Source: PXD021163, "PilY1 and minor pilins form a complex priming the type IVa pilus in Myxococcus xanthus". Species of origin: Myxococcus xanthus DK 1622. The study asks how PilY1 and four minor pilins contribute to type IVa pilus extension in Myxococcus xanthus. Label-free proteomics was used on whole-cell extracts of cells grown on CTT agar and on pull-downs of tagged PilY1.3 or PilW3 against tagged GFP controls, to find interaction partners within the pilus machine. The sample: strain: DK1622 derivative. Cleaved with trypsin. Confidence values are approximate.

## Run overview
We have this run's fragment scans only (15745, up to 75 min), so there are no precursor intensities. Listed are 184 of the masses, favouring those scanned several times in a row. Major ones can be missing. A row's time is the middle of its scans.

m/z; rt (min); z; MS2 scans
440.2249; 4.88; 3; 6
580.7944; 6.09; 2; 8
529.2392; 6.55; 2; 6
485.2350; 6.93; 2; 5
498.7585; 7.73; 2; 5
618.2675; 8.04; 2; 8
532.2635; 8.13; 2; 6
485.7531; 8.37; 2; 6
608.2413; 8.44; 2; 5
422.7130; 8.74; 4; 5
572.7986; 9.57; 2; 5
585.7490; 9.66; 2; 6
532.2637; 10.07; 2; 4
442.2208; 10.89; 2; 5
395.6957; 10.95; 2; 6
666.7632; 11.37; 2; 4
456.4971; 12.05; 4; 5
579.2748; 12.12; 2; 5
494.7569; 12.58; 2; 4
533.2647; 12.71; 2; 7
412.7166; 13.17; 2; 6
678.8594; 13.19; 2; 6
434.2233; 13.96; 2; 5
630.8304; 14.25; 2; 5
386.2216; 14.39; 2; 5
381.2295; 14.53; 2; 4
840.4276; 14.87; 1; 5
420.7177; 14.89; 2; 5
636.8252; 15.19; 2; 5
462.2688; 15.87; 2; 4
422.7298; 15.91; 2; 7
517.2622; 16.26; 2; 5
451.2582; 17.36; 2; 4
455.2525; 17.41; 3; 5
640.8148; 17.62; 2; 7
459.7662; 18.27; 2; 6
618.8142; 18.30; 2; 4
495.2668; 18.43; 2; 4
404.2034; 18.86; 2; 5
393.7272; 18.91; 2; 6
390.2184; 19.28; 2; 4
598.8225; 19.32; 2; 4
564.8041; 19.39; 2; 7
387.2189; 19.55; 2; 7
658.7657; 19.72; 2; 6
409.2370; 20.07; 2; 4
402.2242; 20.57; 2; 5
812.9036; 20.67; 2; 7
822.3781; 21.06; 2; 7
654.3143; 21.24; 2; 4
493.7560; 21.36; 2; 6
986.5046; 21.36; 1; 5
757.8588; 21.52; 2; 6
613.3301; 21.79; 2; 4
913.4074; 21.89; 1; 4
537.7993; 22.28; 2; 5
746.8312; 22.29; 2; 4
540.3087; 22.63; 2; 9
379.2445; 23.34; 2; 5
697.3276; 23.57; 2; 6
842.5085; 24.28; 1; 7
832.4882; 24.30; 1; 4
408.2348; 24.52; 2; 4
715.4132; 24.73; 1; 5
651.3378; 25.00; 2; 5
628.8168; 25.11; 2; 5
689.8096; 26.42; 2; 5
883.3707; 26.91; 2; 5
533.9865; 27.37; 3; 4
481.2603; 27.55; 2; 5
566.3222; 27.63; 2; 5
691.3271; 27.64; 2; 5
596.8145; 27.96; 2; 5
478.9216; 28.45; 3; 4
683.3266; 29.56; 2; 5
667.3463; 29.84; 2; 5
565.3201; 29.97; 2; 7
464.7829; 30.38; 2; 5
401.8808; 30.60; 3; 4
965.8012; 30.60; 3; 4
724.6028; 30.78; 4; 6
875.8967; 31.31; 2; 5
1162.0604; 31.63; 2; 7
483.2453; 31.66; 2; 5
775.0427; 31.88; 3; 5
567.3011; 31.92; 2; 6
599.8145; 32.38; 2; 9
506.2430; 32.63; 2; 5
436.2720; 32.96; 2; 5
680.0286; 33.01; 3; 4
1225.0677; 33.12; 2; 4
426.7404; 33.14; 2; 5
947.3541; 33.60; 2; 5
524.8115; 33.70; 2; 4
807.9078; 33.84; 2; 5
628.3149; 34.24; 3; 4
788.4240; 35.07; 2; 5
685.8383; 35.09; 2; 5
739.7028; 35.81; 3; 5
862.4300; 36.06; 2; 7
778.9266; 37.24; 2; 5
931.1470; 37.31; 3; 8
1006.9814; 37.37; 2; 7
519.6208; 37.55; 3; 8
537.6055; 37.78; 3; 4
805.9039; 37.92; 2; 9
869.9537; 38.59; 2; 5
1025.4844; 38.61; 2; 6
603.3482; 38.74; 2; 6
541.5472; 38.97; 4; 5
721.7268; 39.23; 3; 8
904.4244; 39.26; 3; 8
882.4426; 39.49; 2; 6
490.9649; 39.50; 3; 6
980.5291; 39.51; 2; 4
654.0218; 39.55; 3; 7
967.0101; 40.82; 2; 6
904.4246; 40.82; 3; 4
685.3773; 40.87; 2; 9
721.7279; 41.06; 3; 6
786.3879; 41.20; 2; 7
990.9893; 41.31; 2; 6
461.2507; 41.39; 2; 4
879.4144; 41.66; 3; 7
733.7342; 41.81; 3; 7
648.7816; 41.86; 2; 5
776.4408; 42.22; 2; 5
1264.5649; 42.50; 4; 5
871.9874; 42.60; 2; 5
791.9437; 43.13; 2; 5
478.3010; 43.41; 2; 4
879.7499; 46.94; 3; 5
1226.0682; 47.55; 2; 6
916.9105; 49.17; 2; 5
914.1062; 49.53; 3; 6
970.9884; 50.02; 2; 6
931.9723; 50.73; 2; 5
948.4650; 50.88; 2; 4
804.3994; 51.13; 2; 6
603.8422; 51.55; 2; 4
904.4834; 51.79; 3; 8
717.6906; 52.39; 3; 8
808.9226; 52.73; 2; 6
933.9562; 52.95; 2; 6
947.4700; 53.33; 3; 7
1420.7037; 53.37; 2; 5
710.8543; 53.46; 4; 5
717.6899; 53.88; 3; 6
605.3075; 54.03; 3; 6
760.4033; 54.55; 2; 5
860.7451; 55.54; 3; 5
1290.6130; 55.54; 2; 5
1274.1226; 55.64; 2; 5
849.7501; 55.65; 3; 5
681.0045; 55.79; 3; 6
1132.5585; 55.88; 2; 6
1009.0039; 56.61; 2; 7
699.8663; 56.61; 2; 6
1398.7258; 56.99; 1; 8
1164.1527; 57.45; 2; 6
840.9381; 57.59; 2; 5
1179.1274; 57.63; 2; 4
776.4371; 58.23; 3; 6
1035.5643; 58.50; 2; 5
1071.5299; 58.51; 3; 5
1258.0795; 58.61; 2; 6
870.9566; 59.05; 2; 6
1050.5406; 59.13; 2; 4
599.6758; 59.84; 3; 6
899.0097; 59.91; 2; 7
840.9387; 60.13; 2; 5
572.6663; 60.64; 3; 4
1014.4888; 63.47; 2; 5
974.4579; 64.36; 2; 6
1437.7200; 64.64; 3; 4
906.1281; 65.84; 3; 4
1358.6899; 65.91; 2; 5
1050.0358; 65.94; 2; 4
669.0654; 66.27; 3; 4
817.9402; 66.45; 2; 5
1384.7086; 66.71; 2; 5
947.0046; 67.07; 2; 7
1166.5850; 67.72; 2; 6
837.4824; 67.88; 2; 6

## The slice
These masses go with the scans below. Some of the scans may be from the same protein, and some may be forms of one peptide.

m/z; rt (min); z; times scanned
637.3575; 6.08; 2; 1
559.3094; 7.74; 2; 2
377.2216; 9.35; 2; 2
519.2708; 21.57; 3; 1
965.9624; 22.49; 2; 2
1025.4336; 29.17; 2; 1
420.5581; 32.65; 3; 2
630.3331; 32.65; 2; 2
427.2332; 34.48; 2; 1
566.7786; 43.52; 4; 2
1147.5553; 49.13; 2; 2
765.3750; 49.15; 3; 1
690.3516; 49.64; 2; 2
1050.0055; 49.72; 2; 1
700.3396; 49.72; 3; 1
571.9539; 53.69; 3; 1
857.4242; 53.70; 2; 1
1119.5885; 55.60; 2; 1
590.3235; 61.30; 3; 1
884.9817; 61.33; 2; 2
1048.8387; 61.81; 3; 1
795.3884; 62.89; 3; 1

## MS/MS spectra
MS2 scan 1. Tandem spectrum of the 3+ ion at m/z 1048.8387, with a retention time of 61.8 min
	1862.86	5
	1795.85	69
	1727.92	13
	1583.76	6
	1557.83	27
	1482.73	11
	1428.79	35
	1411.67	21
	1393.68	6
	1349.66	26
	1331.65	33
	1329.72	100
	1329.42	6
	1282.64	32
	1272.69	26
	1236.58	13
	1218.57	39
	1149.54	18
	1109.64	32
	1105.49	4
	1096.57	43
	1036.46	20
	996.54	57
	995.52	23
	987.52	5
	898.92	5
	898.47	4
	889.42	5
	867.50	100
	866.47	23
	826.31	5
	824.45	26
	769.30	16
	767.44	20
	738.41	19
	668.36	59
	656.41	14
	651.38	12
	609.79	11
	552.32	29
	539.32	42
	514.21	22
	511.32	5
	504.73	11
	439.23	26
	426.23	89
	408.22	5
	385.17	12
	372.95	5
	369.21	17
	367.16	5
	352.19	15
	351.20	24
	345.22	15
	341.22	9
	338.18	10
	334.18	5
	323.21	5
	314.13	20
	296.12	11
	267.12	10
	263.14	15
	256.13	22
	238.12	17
Likeliest peptide: MYSSHYGPIISIPDTAEWTEQSVLTYR
Conf.: 0.99
Source protein: Penicillin acylase family protein (MXAN_2906, Q1D8A6)
Ions assigned: {"267.12": "a2", "296.12": "internal PDT-H2O", "314.13": "internal PDT", "338.18": "y2", "385.17": "internal PDTA", "439.23": "y3", "514.21": "internal PDTAE", "552.32": "y4", "609.79": "b11-H2O²⁺", "651.38": "y5", "738.41": "y6", "769.30": "b6", "826.31": "b7", "866.47": "y7", "889.42": "y15-H2O²⁺", "995.52": "y8", "1036.46": "b9", "1096.57": "y9", "1149.54": "b10", "1218.57": "b11-H2O", "1236.58": "b11", "1282.64": "y10", "1331.65": "b12-H2O", "1349.66": "b12", "1393.68": "y11-H2O", "1411.67": "y11", "1482.73": "y12", "1583.76": "y13", "1795.85": "y15", "1862.86": "b17"}

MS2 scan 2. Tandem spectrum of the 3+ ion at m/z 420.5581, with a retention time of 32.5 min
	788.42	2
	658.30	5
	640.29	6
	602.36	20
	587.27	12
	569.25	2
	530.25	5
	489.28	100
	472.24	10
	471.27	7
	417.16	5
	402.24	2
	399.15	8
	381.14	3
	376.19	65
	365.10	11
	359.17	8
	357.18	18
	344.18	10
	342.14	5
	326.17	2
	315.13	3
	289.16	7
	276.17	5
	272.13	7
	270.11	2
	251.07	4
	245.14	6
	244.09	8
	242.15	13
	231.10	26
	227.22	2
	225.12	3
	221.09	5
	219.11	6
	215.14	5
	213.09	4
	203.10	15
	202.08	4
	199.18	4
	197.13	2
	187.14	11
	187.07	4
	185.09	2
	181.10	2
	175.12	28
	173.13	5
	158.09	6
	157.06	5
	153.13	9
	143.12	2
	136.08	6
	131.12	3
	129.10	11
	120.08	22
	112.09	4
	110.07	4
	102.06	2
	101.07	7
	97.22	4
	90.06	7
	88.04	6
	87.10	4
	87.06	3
Likeliest peptide: TELQDAILSNR
Conf.: 0.99
Source protein: Penicillin acylase family protein (MXAN_2906, Q1D8A6)
Ions assigned: {"87.06": "imm(N)", "88.04": "imm(D)", "101.07": "imm(Q)", "102.06": "imm(E)", "112.09": "imm(R-NH3)", "158.09": "y1-NH3", "175.12": "y1", "187.07": "internal DA", "202.08": "internal SN", "203.10": "a2", "213.09": "b2-H2O", "231.10": "b2", "242.15": "internal LQ", "244.09": "internal QD", "245.14": "y4²⁺", "272.13": "y2-NH3", "289.16": "y2", "315.13": "internal QDA", "326.17": "b3-H2O", "344.18": "b3", "357.18": "internal LQD", "359.17": "y3-NH3", "376.19": "y3", "471.27": "y4-H2O", "472.24": "b4", "489.28": "y4", "569.25": "b5-H2O", "587.27": "b5", "602.36": "y5", "640.29": "b6-H2O", "658.30": "b6", "788.42": "y7"}

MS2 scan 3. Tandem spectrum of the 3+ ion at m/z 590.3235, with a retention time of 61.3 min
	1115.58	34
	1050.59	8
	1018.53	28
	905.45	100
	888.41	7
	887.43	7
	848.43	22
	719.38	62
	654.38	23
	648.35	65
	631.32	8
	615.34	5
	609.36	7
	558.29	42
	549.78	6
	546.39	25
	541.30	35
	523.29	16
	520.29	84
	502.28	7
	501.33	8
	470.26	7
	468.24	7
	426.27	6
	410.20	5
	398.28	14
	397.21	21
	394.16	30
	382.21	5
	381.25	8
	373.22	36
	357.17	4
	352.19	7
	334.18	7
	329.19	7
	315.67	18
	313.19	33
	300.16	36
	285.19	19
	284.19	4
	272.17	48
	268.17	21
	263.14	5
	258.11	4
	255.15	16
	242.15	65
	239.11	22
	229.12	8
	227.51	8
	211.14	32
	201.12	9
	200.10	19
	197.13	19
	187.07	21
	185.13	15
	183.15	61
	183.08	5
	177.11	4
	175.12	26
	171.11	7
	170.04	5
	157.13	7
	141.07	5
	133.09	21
Likeliest peptide: AGLALDLPLGEAQFTPR
Conf.: 0.99
Source protein: Penicillin acylase family protein (MXAN_2906, Q1D8A6)
Ions assigned: {"157.13": "internal LA-CO", "171.11": "internal GL", "175.12": "y1", "183.15": "internal LP-CO", "185.13": "internal LA", "187.07": "internal GE", "200.10": "internal AQ", "201.12": "internal LD-CO", "211.14": "internal LP", "229.12": "internal LD", "242.15": "b3", "255.15": "y2-NH3", "258.11": "internal GEA", "268.17": "internal PLG", "272.17": "y2", "285.19": "a4", "300.16": "internal ALD", "313.19": "b4", "315.67": "y5-H2O²⁺", "373.22": "y3", "381.25": "internal LPLG", "397.21": "internal PLGE", "398.28": "a5", "426.27": "b5", "468.24": "internal PLGEA", "502.28": "y4-H2O", "520.29": "y4", "523.29": "b6-H2O", "541.30": "b6", "549.78": "y10-NH3²⁺", "558.29": "y10²⁺", "631.32": "y5-NH3", "648.35": "y5", "654.38": "b7", "719.38": "y6", "848.43": "y7", "887.43": "y8-H2O", "888.41": "y8-NH3", "905.45": "y8", "1018.53": "y9", "1050.59": "b11", "1115.58": "y10"}

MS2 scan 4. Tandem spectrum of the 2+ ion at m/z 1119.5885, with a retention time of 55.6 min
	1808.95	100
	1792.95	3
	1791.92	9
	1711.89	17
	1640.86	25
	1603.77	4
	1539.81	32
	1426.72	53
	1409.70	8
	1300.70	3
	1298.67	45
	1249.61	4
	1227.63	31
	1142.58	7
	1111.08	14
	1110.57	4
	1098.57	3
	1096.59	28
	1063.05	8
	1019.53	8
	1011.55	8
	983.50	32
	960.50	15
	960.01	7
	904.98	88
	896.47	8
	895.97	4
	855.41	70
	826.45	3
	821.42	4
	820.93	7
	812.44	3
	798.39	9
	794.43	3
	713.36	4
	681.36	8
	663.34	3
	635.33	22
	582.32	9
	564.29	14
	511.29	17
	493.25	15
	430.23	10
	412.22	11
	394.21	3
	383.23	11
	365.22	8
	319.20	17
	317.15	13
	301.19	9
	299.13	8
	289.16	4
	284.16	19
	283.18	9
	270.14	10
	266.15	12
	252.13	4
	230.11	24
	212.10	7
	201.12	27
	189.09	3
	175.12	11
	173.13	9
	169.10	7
Likeliest peptide: ISTQPATLQAMLKGYAAGFNR
Conf.: 0.99
Source protein: Penicillin acylase family protein (MXAN_2906, Q1D8A6)
Ions assigned: {"169.10": "internal PA", "173.13": "a2", "175.12": "y1", "189.09": "internal ST", "201.12": "b2", "212.10": "internal TQ-H2O", "230.11": "internal TQ", "252.13": "internal PAT-H2O", "270.14": "internal PAT", "284.16": "b3-H2O", "289.16": "y2", "299.13": "internal STQ-H2O", "317.15": "internal STQ", "383.23": "internal PATL", "412.22": "b4-H2O", "430.23": "b4", "493.25": "y4", "511.29": "internal PATLQ", "564.29": "y5", "582.32": "internal PATLQA", "635.33": "y6", "681.36": "b7-H2O", "798.39": "y7", "820.93": "y15²⁺", "855.41": "y8", "895.97": "y17-H2O²⁺", "896.47": "y17-NH3²⁺", "904.98": "y17²⁺", "960.01": "y18-H2O²⁺", "960.50": "y18-NH3²⁺", "983.50": "y9", "1011.55": "b10", "1019.53": "y19²⁺", "1063.05": "y20²⁺", "1096.59": "y10", "1110.57": "parent-H2O²⁺", "1111.08": "parent-NH3²⁺", "1142.58": "b11", "1227.63": "y11", "1298.67": "y12", "1409.70": "y13-NH3", "1426.72": "y13", "1539.81": "y14", "1640.86": "y15", "1711.89": "y16", "1791.92": "y17-NH3", "1808.95": "y17"}

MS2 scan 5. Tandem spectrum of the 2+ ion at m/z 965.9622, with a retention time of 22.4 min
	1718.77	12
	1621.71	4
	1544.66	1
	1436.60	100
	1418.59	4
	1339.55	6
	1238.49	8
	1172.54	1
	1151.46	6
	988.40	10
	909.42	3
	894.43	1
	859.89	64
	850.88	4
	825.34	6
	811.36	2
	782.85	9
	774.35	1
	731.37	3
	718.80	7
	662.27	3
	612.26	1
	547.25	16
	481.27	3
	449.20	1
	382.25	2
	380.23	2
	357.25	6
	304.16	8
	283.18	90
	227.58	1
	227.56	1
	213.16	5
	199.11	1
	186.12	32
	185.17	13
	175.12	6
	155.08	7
Likeliest peptide: LVPGKPTSYYYDNEER
Conf.: 0.99
Source protein: Penicillin acylase family protein (MXAN_2906, Q1D8A6)
Ions assigned: {"155.08": "internal PG", "175.12": "y1", "185.17": "a2", "186.12": "internal GK", "199.11": "internal PT", "213.16": "b2", "283.18": "internal PGK", "304.16": "y2", "380.23": "internal PGKP", "382.25": "internal VPGK", "449.20": "internal PTSY", "481.27": "internal PGKPT", "547.25": "y4", "612.26": "internal PTSYY", "662.27": "y5", "718.80": "y11²⁺", "782.85": "y12²⁺", "811.36": "y13²⁺", "825.34": "y6", "850.88": "y14-H2O²⁺", "859.89": "y14²⁺", "909.42": "y15²⁺", "988.40": "y7", "1151.46": "y8", "1238.49": "y9", "1339.55": "y10", "1418.59": "y11-H2O", "1436.60": "y11", "1621.71": "y13", "1718.77": "y14"}

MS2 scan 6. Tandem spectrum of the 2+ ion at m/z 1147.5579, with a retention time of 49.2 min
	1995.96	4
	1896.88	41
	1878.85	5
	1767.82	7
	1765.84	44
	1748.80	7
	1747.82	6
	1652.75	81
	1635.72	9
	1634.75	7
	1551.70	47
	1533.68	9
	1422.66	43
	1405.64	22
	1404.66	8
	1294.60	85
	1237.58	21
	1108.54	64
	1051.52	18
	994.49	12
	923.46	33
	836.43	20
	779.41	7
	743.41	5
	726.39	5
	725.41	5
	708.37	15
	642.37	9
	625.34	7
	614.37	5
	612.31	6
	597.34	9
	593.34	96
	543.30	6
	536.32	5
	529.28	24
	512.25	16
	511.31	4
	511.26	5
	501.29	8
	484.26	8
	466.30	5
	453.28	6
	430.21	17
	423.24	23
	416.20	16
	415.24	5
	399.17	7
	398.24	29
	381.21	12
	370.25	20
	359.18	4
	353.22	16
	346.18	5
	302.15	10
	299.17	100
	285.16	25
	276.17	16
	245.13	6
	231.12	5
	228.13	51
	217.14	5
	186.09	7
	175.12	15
Likeliest peptide: LNAVMLTEQGEGGASGADGLFTR
Conf.: 0.95
Source protein: Penicillin acylase family protein (MXAN_2906, Q1D8A6)
Ions assigned: {"175.12": "y1", "186.09": "internal NA", "217.14": "internal ML-CO", "228.13": "b2", "231.12": "internal VM", "245.13": "internal ML", "276.17": "y2", "285.16": "internal NAV", "299.17": "b3", "302.15": "internal AVM", "346.18": "internal MLT", "370.25": "a4", "381.21": "b4-NH3", "398.24": "b4", "415.24": "internal AVML", "416.20": "internal NAVM", "423.24": "y3", "501.29": "a5", "512.25": "b5-NH3", "529.28": "b5", "536.32": "y4", "593.34": "y5", "614.37": "a6", "625.34": "b6-NH3", "642.37": "b6", "708.37": "y6", "725.41": "b7-H2O", "726.39": "b7-NH3", "743.41": "b7", "779.41": "y7", "836.43": "y8", "923.46": "y9", "994.49": "y10", "1051.52": "y11", "1108.54": "y12", "1237.58": "y13", "1294.60": "y14", "1404.66": "y15-H2O", "1405.64": "y15-NH3", "1422.66": "y15", "1533.68": "y16-H2O", "1551.70": "y16", "1634.75": "y17-H2O", "1635.72": "y17-NH3", "1652.75": "y17", "1747.82": "y18-H2O", "1748.80": "y18-NH3", "1765.84": "y18", "1878.85": "y19-H2O", "1896.88": "y19"}

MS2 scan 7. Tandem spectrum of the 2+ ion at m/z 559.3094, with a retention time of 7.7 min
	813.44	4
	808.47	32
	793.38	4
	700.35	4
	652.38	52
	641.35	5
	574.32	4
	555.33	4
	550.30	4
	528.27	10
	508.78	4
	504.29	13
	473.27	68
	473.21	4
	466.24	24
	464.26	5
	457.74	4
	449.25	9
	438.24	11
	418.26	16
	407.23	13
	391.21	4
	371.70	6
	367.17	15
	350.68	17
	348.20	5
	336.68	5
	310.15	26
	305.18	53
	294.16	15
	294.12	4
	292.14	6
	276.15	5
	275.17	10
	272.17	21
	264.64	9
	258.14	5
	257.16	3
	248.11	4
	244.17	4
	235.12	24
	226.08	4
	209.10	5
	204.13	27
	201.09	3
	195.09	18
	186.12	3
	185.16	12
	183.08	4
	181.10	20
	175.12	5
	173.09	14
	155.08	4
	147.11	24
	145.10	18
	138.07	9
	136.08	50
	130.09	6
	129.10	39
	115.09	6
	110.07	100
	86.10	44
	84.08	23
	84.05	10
Likeliest peptide: TAHGVPHITGK
Conf.: 0.99
Source protein: Penicillin acylase family protein (MXAN_2906, Q1D8A6)
Ions assigned: {"84.08": "imm(K-NH3)", "86.10": "imm(L/I)", "110.07": "imm(H)", "129.10": "y1-H2O", "130.09": "y1-NH3", "145.10": "a2", "147.11": "y1", "155.08": "b2-H2O", "173.09": "b2", "186.12": "y2-H2O", "195.09": "internal HG", "204.13": "y2", "209.10": "internal AH", "235.12": "internal PH", "292.14": "b3-H2O", "294.16": "internal HGV", "305.18": "y3", "310.15": "b3", "348.20": "internal PHI", "350.68": "b7²⁺", "367.17": "b4", "391.21": "internal HGVP", "407.23": "b8²⁺", "418.26": "y4", "438.24": "a5", "449.25": "internal PHIT", "457.74": "b9²⁺", "464.26": "y9-H2O²⁺", "466.24": "b5", "473.27": "y9²⁺", "508.78": "y10²⁺", "550.30": "parent-H2O²⁺", "555.33": "y5", "652.38": "y6", "700.35": "b7", "808.47": "y8", "813.44": "b8"}

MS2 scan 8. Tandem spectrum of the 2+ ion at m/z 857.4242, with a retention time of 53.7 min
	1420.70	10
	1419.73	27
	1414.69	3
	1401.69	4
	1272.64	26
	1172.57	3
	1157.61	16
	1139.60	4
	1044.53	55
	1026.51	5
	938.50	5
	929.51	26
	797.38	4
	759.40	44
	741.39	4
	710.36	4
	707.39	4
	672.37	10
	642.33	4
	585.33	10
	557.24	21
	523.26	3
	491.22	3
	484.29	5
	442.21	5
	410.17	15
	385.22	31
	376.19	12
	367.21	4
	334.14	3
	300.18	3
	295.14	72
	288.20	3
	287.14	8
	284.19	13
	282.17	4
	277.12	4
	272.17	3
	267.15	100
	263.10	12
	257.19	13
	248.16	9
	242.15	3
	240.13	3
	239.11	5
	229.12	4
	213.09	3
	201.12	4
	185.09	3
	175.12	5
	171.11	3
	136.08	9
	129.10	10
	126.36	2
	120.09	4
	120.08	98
Likeliest peptide: FFFDIDAVSSTVHTK
Conf.: 0.99
Source protein: Conserved domain protein (MXAN_0455, Q1DF48)
Ions assigned: {"120.08": "imm(F)", "129.10": "y1-H2O", "171.11": "internal AV", "201.12": "internal TV", "229.12": "internal DI", "239.11": "internal HT", "248.16": "y2", "263.10": "internal FD", "267.15": "a2", "295.14": "b2", "367.21": "y3-H2O", "376.19": "internal FDI", "385.22": "y3", "410.17": "internal FFD", "442.21": "b3", "484.29": "y4", "491.22": "internal FDID", "523.26": "internal FFDI", "557.24": "b4", "585.33": "y5", "672.37": "y6", "710.36": "y13²⁺", "741.39": "y7-H2O", "759.40": "y7", "929.51": "y9", "1026.51": "y10-H2O", "1044.53": "y10", "1139.60": "y11-H2O", "1157.61": "y11", "1272.64": "y12", "1401.69": "y13-H2O", "1419.73": "y13"}

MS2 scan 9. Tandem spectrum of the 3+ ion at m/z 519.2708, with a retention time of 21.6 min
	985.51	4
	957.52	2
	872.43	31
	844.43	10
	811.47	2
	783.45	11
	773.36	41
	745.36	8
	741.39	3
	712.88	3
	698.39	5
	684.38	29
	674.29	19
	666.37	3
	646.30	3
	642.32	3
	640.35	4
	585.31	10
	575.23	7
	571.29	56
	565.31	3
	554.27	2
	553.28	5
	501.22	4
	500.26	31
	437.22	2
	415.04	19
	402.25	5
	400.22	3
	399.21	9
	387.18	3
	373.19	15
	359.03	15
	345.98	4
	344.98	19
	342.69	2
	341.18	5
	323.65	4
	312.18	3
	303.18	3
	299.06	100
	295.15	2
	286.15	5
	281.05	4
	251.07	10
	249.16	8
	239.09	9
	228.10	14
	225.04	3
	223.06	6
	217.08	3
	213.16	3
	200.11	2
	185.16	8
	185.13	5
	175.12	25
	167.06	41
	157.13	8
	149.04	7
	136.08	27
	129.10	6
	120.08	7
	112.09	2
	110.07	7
Likeliest peptide: MGDRDVVVIATSHR
Conf.: 0.99
Source protein: Uncharacterized protein (MXAN_4466, Q1D3Y6)
Ions assigned: {"110.07": "imm(H)", "112.09": "imm(R-NH3)", "157.13": "internal IA-CO", "175.12": "y1", "185.13": "internal IA", "185.16": "internal VI-CO", "200.11": "y3²⁺", "213.16": "internal VI", "286.15": "y5²⁺", "295.15": "y2-NH3", "312.18": "y2", "342.69": "y6²⁺", "387.18": "b7²⁺", "399.21": "y3", "500.26": "y4", "553.28": "y5-H2O", "554.27": "y5-NH3", "571.29": "y5", "575.23": "b5", "646.30": "a6", "666.37": "y6-H2O", "674.29": "b6", "684.38": "y6", "712.88": "y13²⁺", "773.36": "b7", "783.45": "y7", "844.43": "a8", "872.43": "b8", "957.52": "a9", "985.51": "b9"}

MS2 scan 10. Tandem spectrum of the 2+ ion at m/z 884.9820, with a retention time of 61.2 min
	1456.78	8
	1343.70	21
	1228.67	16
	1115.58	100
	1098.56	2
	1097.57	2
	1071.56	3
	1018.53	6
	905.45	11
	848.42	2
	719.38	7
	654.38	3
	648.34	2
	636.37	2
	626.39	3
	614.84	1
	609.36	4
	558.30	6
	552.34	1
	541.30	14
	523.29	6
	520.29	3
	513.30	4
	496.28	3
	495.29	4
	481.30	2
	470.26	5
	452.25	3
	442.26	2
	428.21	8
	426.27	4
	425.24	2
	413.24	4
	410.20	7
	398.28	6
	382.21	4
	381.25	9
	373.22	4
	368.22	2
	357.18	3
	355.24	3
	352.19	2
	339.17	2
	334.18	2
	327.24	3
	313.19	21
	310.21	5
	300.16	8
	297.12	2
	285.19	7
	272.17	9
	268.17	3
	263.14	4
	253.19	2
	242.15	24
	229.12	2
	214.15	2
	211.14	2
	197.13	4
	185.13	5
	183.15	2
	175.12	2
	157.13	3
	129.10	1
Same neutral mass as scan 3, in a different charge state and at about the same time. Shared peaks include that scan's y4, y5, y6, y7, y8, y9, y10 and y10²⁺.
Likeliest peptide: AGLALDLPLGEAQFTPR
Conf.: 0.99
Source protein: Penicillin acylase family protein (MXAN_2906, Q1D8A6)
Ions assigned: {"157.13": "internal LA-CO", "175.12": "y1", "183.15": "internal LP-CO", "185.13": "internal LA", "211.14": "internal LP", "214.15": "a3", "229.12": "internal LD", "242.15": "b3", "268.17": "internal PLG", "272.17": "y2", "285.19": "a4", "300.16": "internal ALD", "313.19": "b4", "355.24": "internal GLAL", "373.22": "y3", "381.25": "internal LPLG", "398.28": "a5", "413.24": "internal LALD", "426.27": "b5", "513.30": "a6", "520.29": "y4", "523.29": "b6-H2O", "541.30": "b6", "558.30": "y10²⁺", "614.84": "y11²⁺", "626.39": "a7", "636.37": "b7-H2O", "648.34": "y5", "654.38": "b7", "719.38": "y6", "848.42": "y7", "905.45": "y8", "1018.53": "y9", "1097.57": "y10-H2O", "1098.56": "y10-NH3", "1115.58": "y10", "1228.67": "y11", "1343.70": "y12", "1456.78": "y13"}

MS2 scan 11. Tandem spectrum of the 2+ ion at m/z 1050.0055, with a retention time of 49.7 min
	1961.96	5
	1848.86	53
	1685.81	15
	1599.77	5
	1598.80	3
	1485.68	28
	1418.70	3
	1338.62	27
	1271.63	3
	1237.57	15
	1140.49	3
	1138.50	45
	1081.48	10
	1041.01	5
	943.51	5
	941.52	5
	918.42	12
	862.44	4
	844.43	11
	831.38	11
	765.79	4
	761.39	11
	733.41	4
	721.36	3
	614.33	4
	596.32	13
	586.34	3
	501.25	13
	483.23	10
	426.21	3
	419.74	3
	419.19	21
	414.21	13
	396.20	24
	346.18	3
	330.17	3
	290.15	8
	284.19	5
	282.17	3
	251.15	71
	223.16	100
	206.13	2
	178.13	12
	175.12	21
Likeliest peptide: HIYSLFTVGYSPSIDEDR
Conf.: 0.99
Source protein: Conserved domain protein (MXAN_0455, Q1DF48)
Ions assigned: {"175.12": "y1", "223.16": "a2", "251.15": "b2", "290.15": "y2", "396.20": "b3-H2O", "414.21": "b3", "419.19": "y3", "483.23": "b4-H2O", "501.25": "b4", "586.34": "a5", "596.32": "b5-H2O", "614.33": "b5", "761.39": "b6", "831.38": "y7", "844.43": "b7-H2O", "862.44": "b7", "918.42": "y8", "943.51": "b8-H2O", "1041.01": "parent-H2O²⁺", "1081.48": "y9", "1138.50": "y10", "1237.57": "y11", "1338.62": "y12", "1485.68": "y13", "1685.81": "y15", "1848.86": "y16", "1961.96": "y17"}

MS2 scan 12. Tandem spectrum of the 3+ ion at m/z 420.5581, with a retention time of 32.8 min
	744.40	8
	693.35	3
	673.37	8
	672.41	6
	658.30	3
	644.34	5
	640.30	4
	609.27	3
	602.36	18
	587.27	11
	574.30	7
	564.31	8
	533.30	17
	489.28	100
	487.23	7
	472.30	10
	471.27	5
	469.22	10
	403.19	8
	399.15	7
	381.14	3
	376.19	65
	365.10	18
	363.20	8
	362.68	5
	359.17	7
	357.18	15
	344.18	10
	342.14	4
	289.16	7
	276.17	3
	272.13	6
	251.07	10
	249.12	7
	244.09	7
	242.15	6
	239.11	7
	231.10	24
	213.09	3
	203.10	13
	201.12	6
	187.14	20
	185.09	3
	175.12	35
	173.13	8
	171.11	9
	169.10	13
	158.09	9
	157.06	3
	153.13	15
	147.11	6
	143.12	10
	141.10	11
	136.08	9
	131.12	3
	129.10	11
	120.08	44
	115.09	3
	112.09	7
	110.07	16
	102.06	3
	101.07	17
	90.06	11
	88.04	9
The same precursor as scan 2 and at about the same time. Recurring here: that scan's b3, b5, b6, y1, y2, y3, y4 and y5.
Likeliest peptide: TELQDAILSNR
Conf.: 0.99
Source protein: Penicillin acylase family protein (MXAN_2906, Q1D8A6)
Ions assigned: {"88.04": "imm(D)", "101.07": "imm(Q)", "102.06": "imm(E)", "112.09": "imm(R-NH3)", "158.09": "y1-NH3", "173.13": "internal LS-CO", "175.12": "y1", "201.12": "internal LS", "203.10": "a2", "213.09": "b2-H2O", "231.10": "b2", "242.15": "internal LQ", "244.09": "internal QD", "272.13": "y2-NH3", "289.16": "y2", "344.18": "b3", "357.18": "internal LQD", "359.17": "y3-NH3", "376.19": "y3", "471.27": "y4-H2O", "489.28": "y4", "587.27": "b5", "602.36": "y5", "640.30": "b6-H2O", "658.30": "b6"}

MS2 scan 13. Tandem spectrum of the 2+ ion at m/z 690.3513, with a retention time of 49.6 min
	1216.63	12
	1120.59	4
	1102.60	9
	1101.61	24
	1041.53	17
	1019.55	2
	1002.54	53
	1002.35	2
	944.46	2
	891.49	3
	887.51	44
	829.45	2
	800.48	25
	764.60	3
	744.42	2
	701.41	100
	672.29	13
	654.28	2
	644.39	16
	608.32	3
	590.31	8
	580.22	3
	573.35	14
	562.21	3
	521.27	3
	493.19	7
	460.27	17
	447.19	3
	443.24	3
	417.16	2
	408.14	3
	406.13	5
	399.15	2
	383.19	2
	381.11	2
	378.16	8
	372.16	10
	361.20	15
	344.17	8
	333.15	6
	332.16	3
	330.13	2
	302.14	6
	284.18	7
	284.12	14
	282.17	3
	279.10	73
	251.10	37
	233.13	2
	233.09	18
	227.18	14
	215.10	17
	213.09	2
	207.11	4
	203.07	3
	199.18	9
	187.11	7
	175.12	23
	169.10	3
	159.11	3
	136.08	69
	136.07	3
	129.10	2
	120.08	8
Likeliest peptide: YDVDSVGAIVWR
Conf.: 0.99
Source protein: Penicillin acylase family protein (MXAN_2906, Q1D8A6)
Ions assigned: {"136.08": "imm(Y)", "159.11": "internal SV-CO", "169.10": "internal SV-H2O", "175.12": "y1", "187.11": "internal SV", "203.07": "internal DS", "215.10": "internal DV", "251.10": "a2", "279.10": "b2", "284.12": "internal VDS-H2O", "302.14": "internal VDS", "330.13": "internal DVD", "344.17": "y2-NH3", "361.20": "y2", "378.16": "b3", "417.16": "internal DVDS", "443.24": "y3-NH3", "460.27": "y3", "493.19": "b4", "562.21": "b5-H2O", "573.35": "y4", "580.22": "b5", "644.39": "y5", "701.41": "y6", "800.48": "y7", "887.51": "y8", "1002.54": "y9", "1101.61": "y10", "1216.63": "y11"}

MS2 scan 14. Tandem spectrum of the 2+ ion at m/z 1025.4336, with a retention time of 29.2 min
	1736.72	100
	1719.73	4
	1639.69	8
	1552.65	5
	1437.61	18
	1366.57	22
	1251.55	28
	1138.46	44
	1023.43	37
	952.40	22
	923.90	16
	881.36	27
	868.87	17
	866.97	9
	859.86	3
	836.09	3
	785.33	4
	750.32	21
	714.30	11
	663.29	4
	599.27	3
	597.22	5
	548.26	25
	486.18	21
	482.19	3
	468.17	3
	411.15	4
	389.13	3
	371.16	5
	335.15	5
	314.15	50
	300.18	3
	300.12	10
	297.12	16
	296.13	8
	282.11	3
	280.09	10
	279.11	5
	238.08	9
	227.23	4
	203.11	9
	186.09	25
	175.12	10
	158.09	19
Likeliest peptide: NAQPSDADIDAAMSDNVC(cam)R
Conf.: 0.99
Source protein: Isoquinoline 1-oxidoreductase, alpha subunit (iorA, Q1DBH2)
Ions assigned: {"158.09": "a2", "175.12": "y1", "186.09": "b2", "282.11": "internal PSD-H2O", "296.13": "b3-H2O", "297.12": "b3-NH3", "300.12": "internal PSD", "314.15": "b3", "335.15": "y2", "371.16": "internal PSDA", "389.13": "internal SDAD", "486.18": "internal PSDAD", "548.26": "y4", "599.27": "internal PSDADI", "663.29": "y5", "750.32": "y6", "859.86": "y16-H2O²⁺", "868.87": "y16²⁺", "881.36": "y7", "923.90": "y17-H2O²⁺", "952.40": "y8", "1023.43": "y9", "1138.46": "y10", "1251.55": "y11", "1366.57": "y12", "1437.61": "y13", "1552.65": "y14", "1639.69": "y15", "1736.72": "y16"}

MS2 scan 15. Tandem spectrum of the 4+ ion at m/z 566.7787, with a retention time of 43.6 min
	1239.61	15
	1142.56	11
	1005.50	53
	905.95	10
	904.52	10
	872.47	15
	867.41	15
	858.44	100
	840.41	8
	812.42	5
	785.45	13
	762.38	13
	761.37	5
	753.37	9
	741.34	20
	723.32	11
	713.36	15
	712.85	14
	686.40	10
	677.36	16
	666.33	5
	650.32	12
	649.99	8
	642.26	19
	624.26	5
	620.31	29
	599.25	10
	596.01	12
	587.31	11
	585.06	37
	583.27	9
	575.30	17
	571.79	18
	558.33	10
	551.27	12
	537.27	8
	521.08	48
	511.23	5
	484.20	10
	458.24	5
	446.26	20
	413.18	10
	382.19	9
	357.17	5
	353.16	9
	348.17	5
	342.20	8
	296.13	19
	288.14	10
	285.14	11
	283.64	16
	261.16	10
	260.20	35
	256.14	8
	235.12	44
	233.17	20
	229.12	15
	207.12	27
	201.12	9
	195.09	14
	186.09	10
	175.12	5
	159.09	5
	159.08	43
Likeliest peptide: SATGHGMVVANPHFPWEGELK
Conf.: 0.99
Source protein: Penicillin acylase family protein (MXAN_2906, Q1D8A6)
Ions assigned: {"159.08": "b2", "159.09": "imm(W)", "186.09": "internal AN", "195.09": "internal GH", "207.12": "internal PH-CO", "235.12": "internal PH", "260.20": "y2", "285.14": "internal HF", "288.14": "internal GMV", "296.13": "internal TGH", "353.16": "internal TGHG", "382.19": "internal PHF", "413.18": "internal PWE", "446.26": "y4", "511.23": "b6", "571.79": "y9²⁺", "575.30": "y5", "599.25": "internal PWEGE", "620.31": "y10²⁺", "624.26": "b7-H2O", "642.26": "b7", "649.99": "y17³⁺", "650.32": "y17³⁺ isotope", "712.85": "y12²⁺", "713.36": "y12²⁺ isotope", "723.32": "b8-H2O", "741.34": "b8", "753.37": "y13-H2O²⁺", "761.37": "y6", "762.38": "y13²⁺", "840.41": "b9", "858.44": "y7", "905.95": "y16²⁺", "1005.50": "y8", "1142.56": "y9", "1239.61": "y10"}

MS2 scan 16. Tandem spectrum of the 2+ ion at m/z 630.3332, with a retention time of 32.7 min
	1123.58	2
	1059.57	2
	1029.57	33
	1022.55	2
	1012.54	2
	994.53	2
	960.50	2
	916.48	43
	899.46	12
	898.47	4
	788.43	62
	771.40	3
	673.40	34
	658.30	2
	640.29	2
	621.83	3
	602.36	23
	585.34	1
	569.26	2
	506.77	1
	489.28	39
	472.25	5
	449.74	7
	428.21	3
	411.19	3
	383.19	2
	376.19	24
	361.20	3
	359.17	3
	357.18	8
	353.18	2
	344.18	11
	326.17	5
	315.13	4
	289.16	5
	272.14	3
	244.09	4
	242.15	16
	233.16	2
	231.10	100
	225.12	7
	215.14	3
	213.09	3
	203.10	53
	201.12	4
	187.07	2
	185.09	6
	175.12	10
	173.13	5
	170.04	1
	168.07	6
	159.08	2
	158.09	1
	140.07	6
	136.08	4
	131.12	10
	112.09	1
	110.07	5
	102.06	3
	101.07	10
Same neutral mass as scan 2, in a different charge state and at about the same time. Shared peaks include scan 2's b3, b6, y1, y2, y3, y4, y5 and y7.
Likeliest peptide: TELQDAILSNR
Conf.: 0.99
Source protein: Penicillin acylase family protein (MXAN_2906, Q1D8A6)
Ions assigned: {"101.07": "imm(Q)", "102.06": "imm(E)", "112.09": "imm(R-NH3)", "158.09": "y1-NH3", "159.08": "internal DA-CO", "173.13": "internal LS-CO", "175.12": "y1", "187.07": "internal DA", "201.12": "internal LS", "203.10": "a2", "213.09": "b2-H2O", "231.10": "b2", "242.15": "internal LQ", "244.09": "internal QD", "272.14": "y2-NH3", "289.16": "y2", "315.13": "internal QDA", "326.17": "b3-H2O", "344.18": "b3", "357.18": "internal LQD", "359.17": "y3-NH3", "376.19": "y3", "428.21": "internal LQDA", "449.74": "y8-H2O²⁺", "489.28": "y4", "506.77": "y9-NH3²⁺", "569.26": "b5-H2O", "585.34": "y5-NH3", "602.36": "y5", "640.29": "b6-H2O", "658.30": "b6", "673.40": "y6", "788.43": "y7", "898.47": "y8-H2O", "899.46": "y8-NH3", "916.48": "y8", "1012.54": "y9-NH3", "1029.57": "y9"}

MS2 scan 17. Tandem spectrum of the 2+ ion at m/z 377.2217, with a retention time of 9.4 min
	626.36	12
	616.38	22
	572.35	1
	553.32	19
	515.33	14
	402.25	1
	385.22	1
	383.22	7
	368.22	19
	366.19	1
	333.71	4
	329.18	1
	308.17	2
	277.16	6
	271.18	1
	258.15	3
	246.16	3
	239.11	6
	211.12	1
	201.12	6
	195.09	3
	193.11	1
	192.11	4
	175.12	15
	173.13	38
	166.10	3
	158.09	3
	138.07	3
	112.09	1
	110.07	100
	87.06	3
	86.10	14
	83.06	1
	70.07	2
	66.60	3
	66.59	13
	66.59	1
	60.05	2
Likeliest peptide: SLGLHAR
Conf.: 0.98
Source protein: Penicillin acylase family protein (MXAN_2906, Q1D8A6)
Ions assigned: {"60.05": "imm(S)", "86.10": "imm(L/I)", "110.07": "imm(H)", "112.09": "imm(R-NH3)", "158.09": "y1-NH3", "173.13": "a2", "175.12": "y1", "201.12": "b2", "246.16": "y2", "258.15": "b3", "277.16": "y5²⁺", "308.17": "internal GLH", "333.71": "y6²⁺", "366.19": "y3-NH3", "368.22": "parent-H2O²⁺", "383.22": "y3", "553.32": "y5"}

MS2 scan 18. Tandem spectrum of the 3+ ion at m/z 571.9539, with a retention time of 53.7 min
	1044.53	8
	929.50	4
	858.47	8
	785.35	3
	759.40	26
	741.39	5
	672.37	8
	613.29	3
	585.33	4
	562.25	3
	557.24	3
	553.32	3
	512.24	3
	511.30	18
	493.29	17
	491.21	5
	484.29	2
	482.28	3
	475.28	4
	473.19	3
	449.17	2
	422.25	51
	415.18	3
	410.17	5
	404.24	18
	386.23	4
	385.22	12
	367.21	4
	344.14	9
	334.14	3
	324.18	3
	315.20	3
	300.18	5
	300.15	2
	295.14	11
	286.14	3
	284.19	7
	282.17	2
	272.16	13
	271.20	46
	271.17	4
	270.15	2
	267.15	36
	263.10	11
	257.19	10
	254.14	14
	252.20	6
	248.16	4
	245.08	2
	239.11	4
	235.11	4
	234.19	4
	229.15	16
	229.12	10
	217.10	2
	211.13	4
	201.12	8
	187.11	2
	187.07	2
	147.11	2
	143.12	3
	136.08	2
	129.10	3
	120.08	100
Same neutral mass as scan 8, at another charge and at about the same time. Recurring here: scan 8's y2, y3, y4, y5, y6, y7, y9 and y10.
Likeliest peptide: FFFDIDAVSSTVHTK
Conf.: 0.99
Source protein: Conserved domain protein (MXAN_0455, Q1DF48)
Ions assigned: {"120.08": "imm(F)", "129.10": "y1-H2O", "147.11": "y1", "187.07": "internal DA", "187.11": "internal VS", "201.12": "internal TV", "229.12": "internal DI", "235.11": "internal FD-CO", "239.11": "internal HT", "248.16": "y2", "263.10": "internal FD", "267.15": "a2", "286.14": "internal DAV", "295.14": "b2", "300.15": "internal IDA", "344.14": "internal DID", "367.21": "y3-H2O", "385.22": "y3", "410.17": "internal FFD", "415.18": "internal DIDA", "484.29": "y4", "491.21": "internal FDID", "557.24": "b4", "585.33": "y5", "672.37": "y6", "741.39": "y7-H2O", "759.40": "y7", "785.35": "b6", "858.47": "y8", "929.50": "y9", "1044.53": "y10"}

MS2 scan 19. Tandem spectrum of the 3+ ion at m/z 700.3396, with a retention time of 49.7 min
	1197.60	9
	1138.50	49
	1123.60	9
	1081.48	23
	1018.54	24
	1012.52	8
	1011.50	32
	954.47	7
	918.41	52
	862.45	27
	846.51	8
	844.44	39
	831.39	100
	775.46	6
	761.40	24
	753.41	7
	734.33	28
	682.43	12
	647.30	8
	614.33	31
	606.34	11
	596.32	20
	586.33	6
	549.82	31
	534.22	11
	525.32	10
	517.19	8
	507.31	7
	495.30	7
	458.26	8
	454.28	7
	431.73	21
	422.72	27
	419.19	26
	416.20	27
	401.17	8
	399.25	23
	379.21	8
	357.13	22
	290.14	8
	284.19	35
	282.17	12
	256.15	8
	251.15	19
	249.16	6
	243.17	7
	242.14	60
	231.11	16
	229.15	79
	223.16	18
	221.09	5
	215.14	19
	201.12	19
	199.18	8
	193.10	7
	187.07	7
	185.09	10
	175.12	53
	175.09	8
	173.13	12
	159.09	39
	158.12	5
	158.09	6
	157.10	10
Same neutral mass as scan 11, at another charge and at about the same time. The peaks in common include scan 11's b7, y1, y2, y3, y7, y8, y9 and y10.
Likeliest peptide: HIYSLFTVGYSPSIDEDR
Conf.: 0.99
Source protein: Conserved domain protein (MXAN_0455, Q1DF48)
Ions assigned: {"157.10": "internal VG", "158.09": "y1-NH3", "173.13": "internal SL-CO", "175.12": "y1", "185.09": "internal SP", "193.10": "internal GY-CO", "201.12": "internal SL", "221.09": "internal GY", "223.16": "a2", "251.15": "b2", "290.14": "y2", "416.20": "y7²⁺", "419.19": "y3", "422.72": "b7-H2O²⁺", "431.73": "b7²⁺", "517.19": "y4-NH3", "534.22": "y4", "596.32": "b5-H2O", "614.33": "b5", "647.30": "y5", "734.33": "y6", "761.40": "b6", "831.39": "y7", "844.44": "b7-H2O", "862.45": "b7", "918.41": "y8", "1018.54": "b9", "1081.48": "y9", "1138.50": "y10"}

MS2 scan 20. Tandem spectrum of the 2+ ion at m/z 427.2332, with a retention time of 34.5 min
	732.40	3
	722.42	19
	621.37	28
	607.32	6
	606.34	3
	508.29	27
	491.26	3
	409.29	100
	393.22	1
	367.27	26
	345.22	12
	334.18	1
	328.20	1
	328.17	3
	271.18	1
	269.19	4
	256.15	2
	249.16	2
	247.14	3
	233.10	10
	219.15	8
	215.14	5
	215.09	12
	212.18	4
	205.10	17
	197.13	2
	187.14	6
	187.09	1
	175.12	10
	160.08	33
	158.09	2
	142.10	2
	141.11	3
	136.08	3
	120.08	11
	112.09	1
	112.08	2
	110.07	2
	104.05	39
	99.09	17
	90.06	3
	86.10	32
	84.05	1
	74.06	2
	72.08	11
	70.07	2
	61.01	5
Likeliest peptide: MTLYGLR
Conf.: 0.99
Source protein: Penicillin acylase family protein (MXAN_2906, Q1D8A6)
Ions assigned: {"74.06": "imm(T)", "86.10": "imm(L/I)", "104.05": "imm(M)", "112.09": "imm(R-NH3)", "136.08": "imm(Y)", "158.09": "y1-NH3", "175.12": "y1", "187.14": "internal TL-CO", "197.13": "internal TL-H2O", "205.10": "a2", "215.09": "b2-H2O", "215.14": "internal TL", "233.10": "b2", "271.18": "y2-NH3", "328.17": "b3-H2O", "328.20": "y3-NH3", "334.18": "internal LYG", "345.22": "y3", "491.26": "y4-NH3", "508.29": "y4", "621.37": "y5", "722.42": "y6"}

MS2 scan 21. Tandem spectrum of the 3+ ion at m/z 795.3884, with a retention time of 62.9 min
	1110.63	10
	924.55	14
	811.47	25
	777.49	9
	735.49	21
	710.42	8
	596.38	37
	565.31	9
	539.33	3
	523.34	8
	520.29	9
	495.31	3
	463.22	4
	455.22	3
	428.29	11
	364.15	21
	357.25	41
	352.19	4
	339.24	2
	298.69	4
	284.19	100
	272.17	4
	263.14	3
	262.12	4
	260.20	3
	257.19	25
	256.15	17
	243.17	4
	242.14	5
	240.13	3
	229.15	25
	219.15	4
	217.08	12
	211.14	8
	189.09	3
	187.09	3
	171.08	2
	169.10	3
Likeliest peptide: TDFVFNANDSYWLTNPAAPLK
Conf.: 0.99
Source protein: Penicillin acylase family protein (MXAN_2906, Q1D8A6)
Ions assigned: {"169.10": "internal PA", "189.09": "a2", "211.14": "internal PL", "217.08": "b2", "240.13": "internal PAA", "243.17": "y2-NH3", "260.20": "y2", "262.12": "internal FN", "298.69": "y6²⁺", "357.25": "y3", "364.15": "b3", "428.29": "y4", "463.22": "b4", "596.38": "y6", "710.42": "y7", "811.47": "y8", "924.55": "y9", "1110.63": "y10"}

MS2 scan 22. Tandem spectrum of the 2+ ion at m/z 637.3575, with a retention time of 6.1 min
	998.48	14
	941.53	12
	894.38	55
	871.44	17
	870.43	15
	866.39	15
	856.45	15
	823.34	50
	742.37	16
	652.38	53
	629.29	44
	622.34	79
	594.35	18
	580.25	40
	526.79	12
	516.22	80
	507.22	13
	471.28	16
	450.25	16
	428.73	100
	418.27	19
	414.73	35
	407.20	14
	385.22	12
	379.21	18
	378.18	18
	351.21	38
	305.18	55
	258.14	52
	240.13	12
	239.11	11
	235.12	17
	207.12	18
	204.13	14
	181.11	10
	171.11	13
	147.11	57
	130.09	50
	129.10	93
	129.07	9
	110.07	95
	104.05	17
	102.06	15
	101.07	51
Relative to scan 7, the neutral mass is about 156.10 Da heavier. Recurring here: that scan's y1, y2, y3, y4 and y6. Shifted by that mass, divided by the ion's charge: that scan's b5 to 622.34 (b6 here), b7 to 856.45 (b8 here), b7²⁺ to 428.73 (b8²⁺ here).
Likeliest peptide: RTAHGVPHITGK
Conf.: 0.90
Source protein: Penicillin acylase family protein (MXAN_2906, Q1D8A6)
Ions assigned: {"110.07": "imm(H)", "129.10": "y1-H2O", "130.09": "y1-NH3", "147.11": "y1", "204.13": "y2", "305.18": "y3", "418.27": "y4", "428.73": "b8²⁺", "526.79": "b10-H2O²⁺", "594.35": "a6", "622.34": "b6", "652.38": "y6", "856.45": "b8"}

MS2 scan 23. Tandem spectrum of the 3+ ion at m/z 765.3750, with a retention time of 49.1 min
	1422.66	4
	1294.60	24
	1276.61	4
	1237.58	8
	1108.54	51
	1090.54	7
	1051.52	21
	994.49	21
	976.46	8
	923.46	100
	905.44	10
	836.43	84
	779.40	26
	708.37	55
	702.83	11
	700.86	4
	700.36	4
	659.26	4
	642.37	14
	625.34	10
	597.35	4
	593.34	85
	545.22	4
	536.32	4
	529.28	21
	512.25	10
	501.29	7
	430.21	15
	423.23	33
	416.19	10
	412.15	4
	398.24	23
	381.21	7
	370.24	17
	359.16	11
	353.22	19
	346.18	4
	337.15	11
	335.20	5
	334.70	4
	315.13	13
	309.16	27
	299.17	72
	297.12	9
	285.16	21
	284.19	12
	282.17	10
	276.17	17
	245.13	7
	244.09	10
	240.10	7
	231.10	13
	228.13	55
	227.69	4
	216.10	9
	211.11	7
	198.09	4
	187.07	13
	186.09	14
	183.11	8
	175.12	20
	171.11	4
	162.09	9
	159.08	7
The same neutral mass as scan 6, in a different charge state and at about the same time. Recurring here: that scan's y8, y9, y10, y11, y12, y13, y14 and y15.
Likeliest peptide: LNAVMLTEQGEGGASGADGLFTR
Conf.: 0.99
Source protein: Penicillin acylase family protein (MXAN_2906, Q1D8A6)
Ions assigned: {"159.08": "internal AS", "171.11": "internal AV", "175.12": "y1", "186.09": "internal NA", "187.07": "internal GE", "198.09": "internal GAS-H2O", "211.11": "b2-NH3", "216.10": "internal GAS", "228.13": "b2", "231.10": "internal TE", "244.09": "internal GEG", "245.13": "internal ML", "276.17": "y2", "285.16": "internal NAV", "297.12": "internal EQG-H2O", "299.17": "b3", "315.13": "internal EQG", "346.18": "y6-NH3²⁺", "359.16": "internal TEQ", "370.24": "a4", "381.21": "b4-NH3", "398.24": "b4", "423.23": "y3", "501.29": "a5", "512.25": "b5-NH3", "529.28": "b5", "536.32": "y4", "593.34": "y5", "625.34": "b6-NH3", "702.83": "y15-H2O²⁺", "708.37": "y6", "779.40": "y7", "836.43": "y8", "905.44": "y9-H2O", "923.46": "y9", "994.49": "y10", "1051.52": "y11", "1108.54": "y12", "1237.58": "y13", "1294.60": "y14", "1422.66": "y15"}

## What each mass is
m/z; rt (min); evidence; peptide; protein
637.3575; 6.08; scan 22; RTAHGVPHITGK; Penicillin acylase family protein (Q1D8A6)
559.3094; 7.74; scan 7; TAHGVPHITGK; Penicillin acylase family protein (Q1D8A6)
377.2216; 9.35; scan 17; SLGLHAR; Penicillin acylase family protein (Q1D8A6)
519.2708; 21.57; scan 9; MGDRDVVVIATSHR; Uncharacterized protein (Q1D3Y6)
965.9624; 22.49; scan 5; LVPGKPTSYYYDNEER; Penicillin acylase family protein (Q1D8A6)
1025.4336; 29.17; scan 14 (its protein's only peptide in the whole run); NAQPSDADIDAAMSDNVC(cam)R; iorA (rests on one peptide)
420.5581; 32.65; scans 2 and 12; TELQDAILSNR; Penicillin acylase family protein (Q1D8A6)
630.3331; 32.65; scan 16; TELQDAILSNR; Penicillin acylase family protein (Q1D8A6)
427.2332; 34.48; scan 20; MTLYGLR; Penicillin acylase family protein (Q1D8A6)
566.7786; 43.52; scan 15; SATGHGMVVANPHFPWEGELK; Penicillin acylase family protein (Q1D8A6)
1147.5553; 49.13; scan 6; LNAVMLTEQGEGGASGADGLFTR; Penicillin acylase family protein (Q1D8A6)
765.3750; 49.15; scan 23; LNAVMLTEQGEGGASGADGLFTR; Penicillin acylase family protein (Q1D8A6)
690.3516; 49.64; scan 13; YDVDSVGAIVWR; Penicillin acylase family protein (Q1D8A6)
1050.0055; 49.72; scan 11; HIYSLFTVGYSPSIDEDR; Conserved domain protein (Q1DF48)
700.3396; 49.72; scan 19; HIYSLFTVGYSPSIDEDR; Conserved domain protein (Q1DF48)
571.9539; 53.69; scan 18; FFFDIDAVSSTVHTK; Conserved domain protein (Q1DF48)
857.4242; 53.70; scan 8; FFFDIDAVSSTVHTK; Conserved domain protein (Q1DF48)
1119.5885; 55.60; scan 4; ISTQPATLQAMLKGYAAGFNR; Penicillin acylase family protein (Q1D8A6)
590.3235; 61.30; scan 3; AGLALDLPLGEAQFTPR; Penicillin acylase family protein (Q1D8A6)
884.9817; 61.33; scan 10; AGLALDLPLGEAQFTPR; Penicillin acylase family protein (Q1D8A6)
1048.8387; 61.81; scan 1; MYSSHYGPIISIPDTAEWTEQSVLTYR; Penicillin acylase family protein (Q1D8A6)
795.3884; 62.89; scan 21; TDFVFNANDSYWLTNPAAPLK; Penicillin acylase family protein (Q1D8A6)

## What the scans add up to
- Scans 1, 2, 3, 4, 5, 6, 7, 10, 12, 13, 15, 16, 17, 20, 21, 22 and 23: 13 peptides of Penicillin acylase family protein (MXAN_2906, Q1D8A6). These scans cover residues 47-58, 111-117, 122-142, 233-253, 298-320, 345-371, 494-514, 533-566, 610-621 and 680-696 of its 823 residues.
- Scans 8, 11, 18 and 19: 2 peptides of Conserved domain protein (MXAN_0455, Q1DF48). These scans cover residues 450-467 and 485-499 of its 576 residues.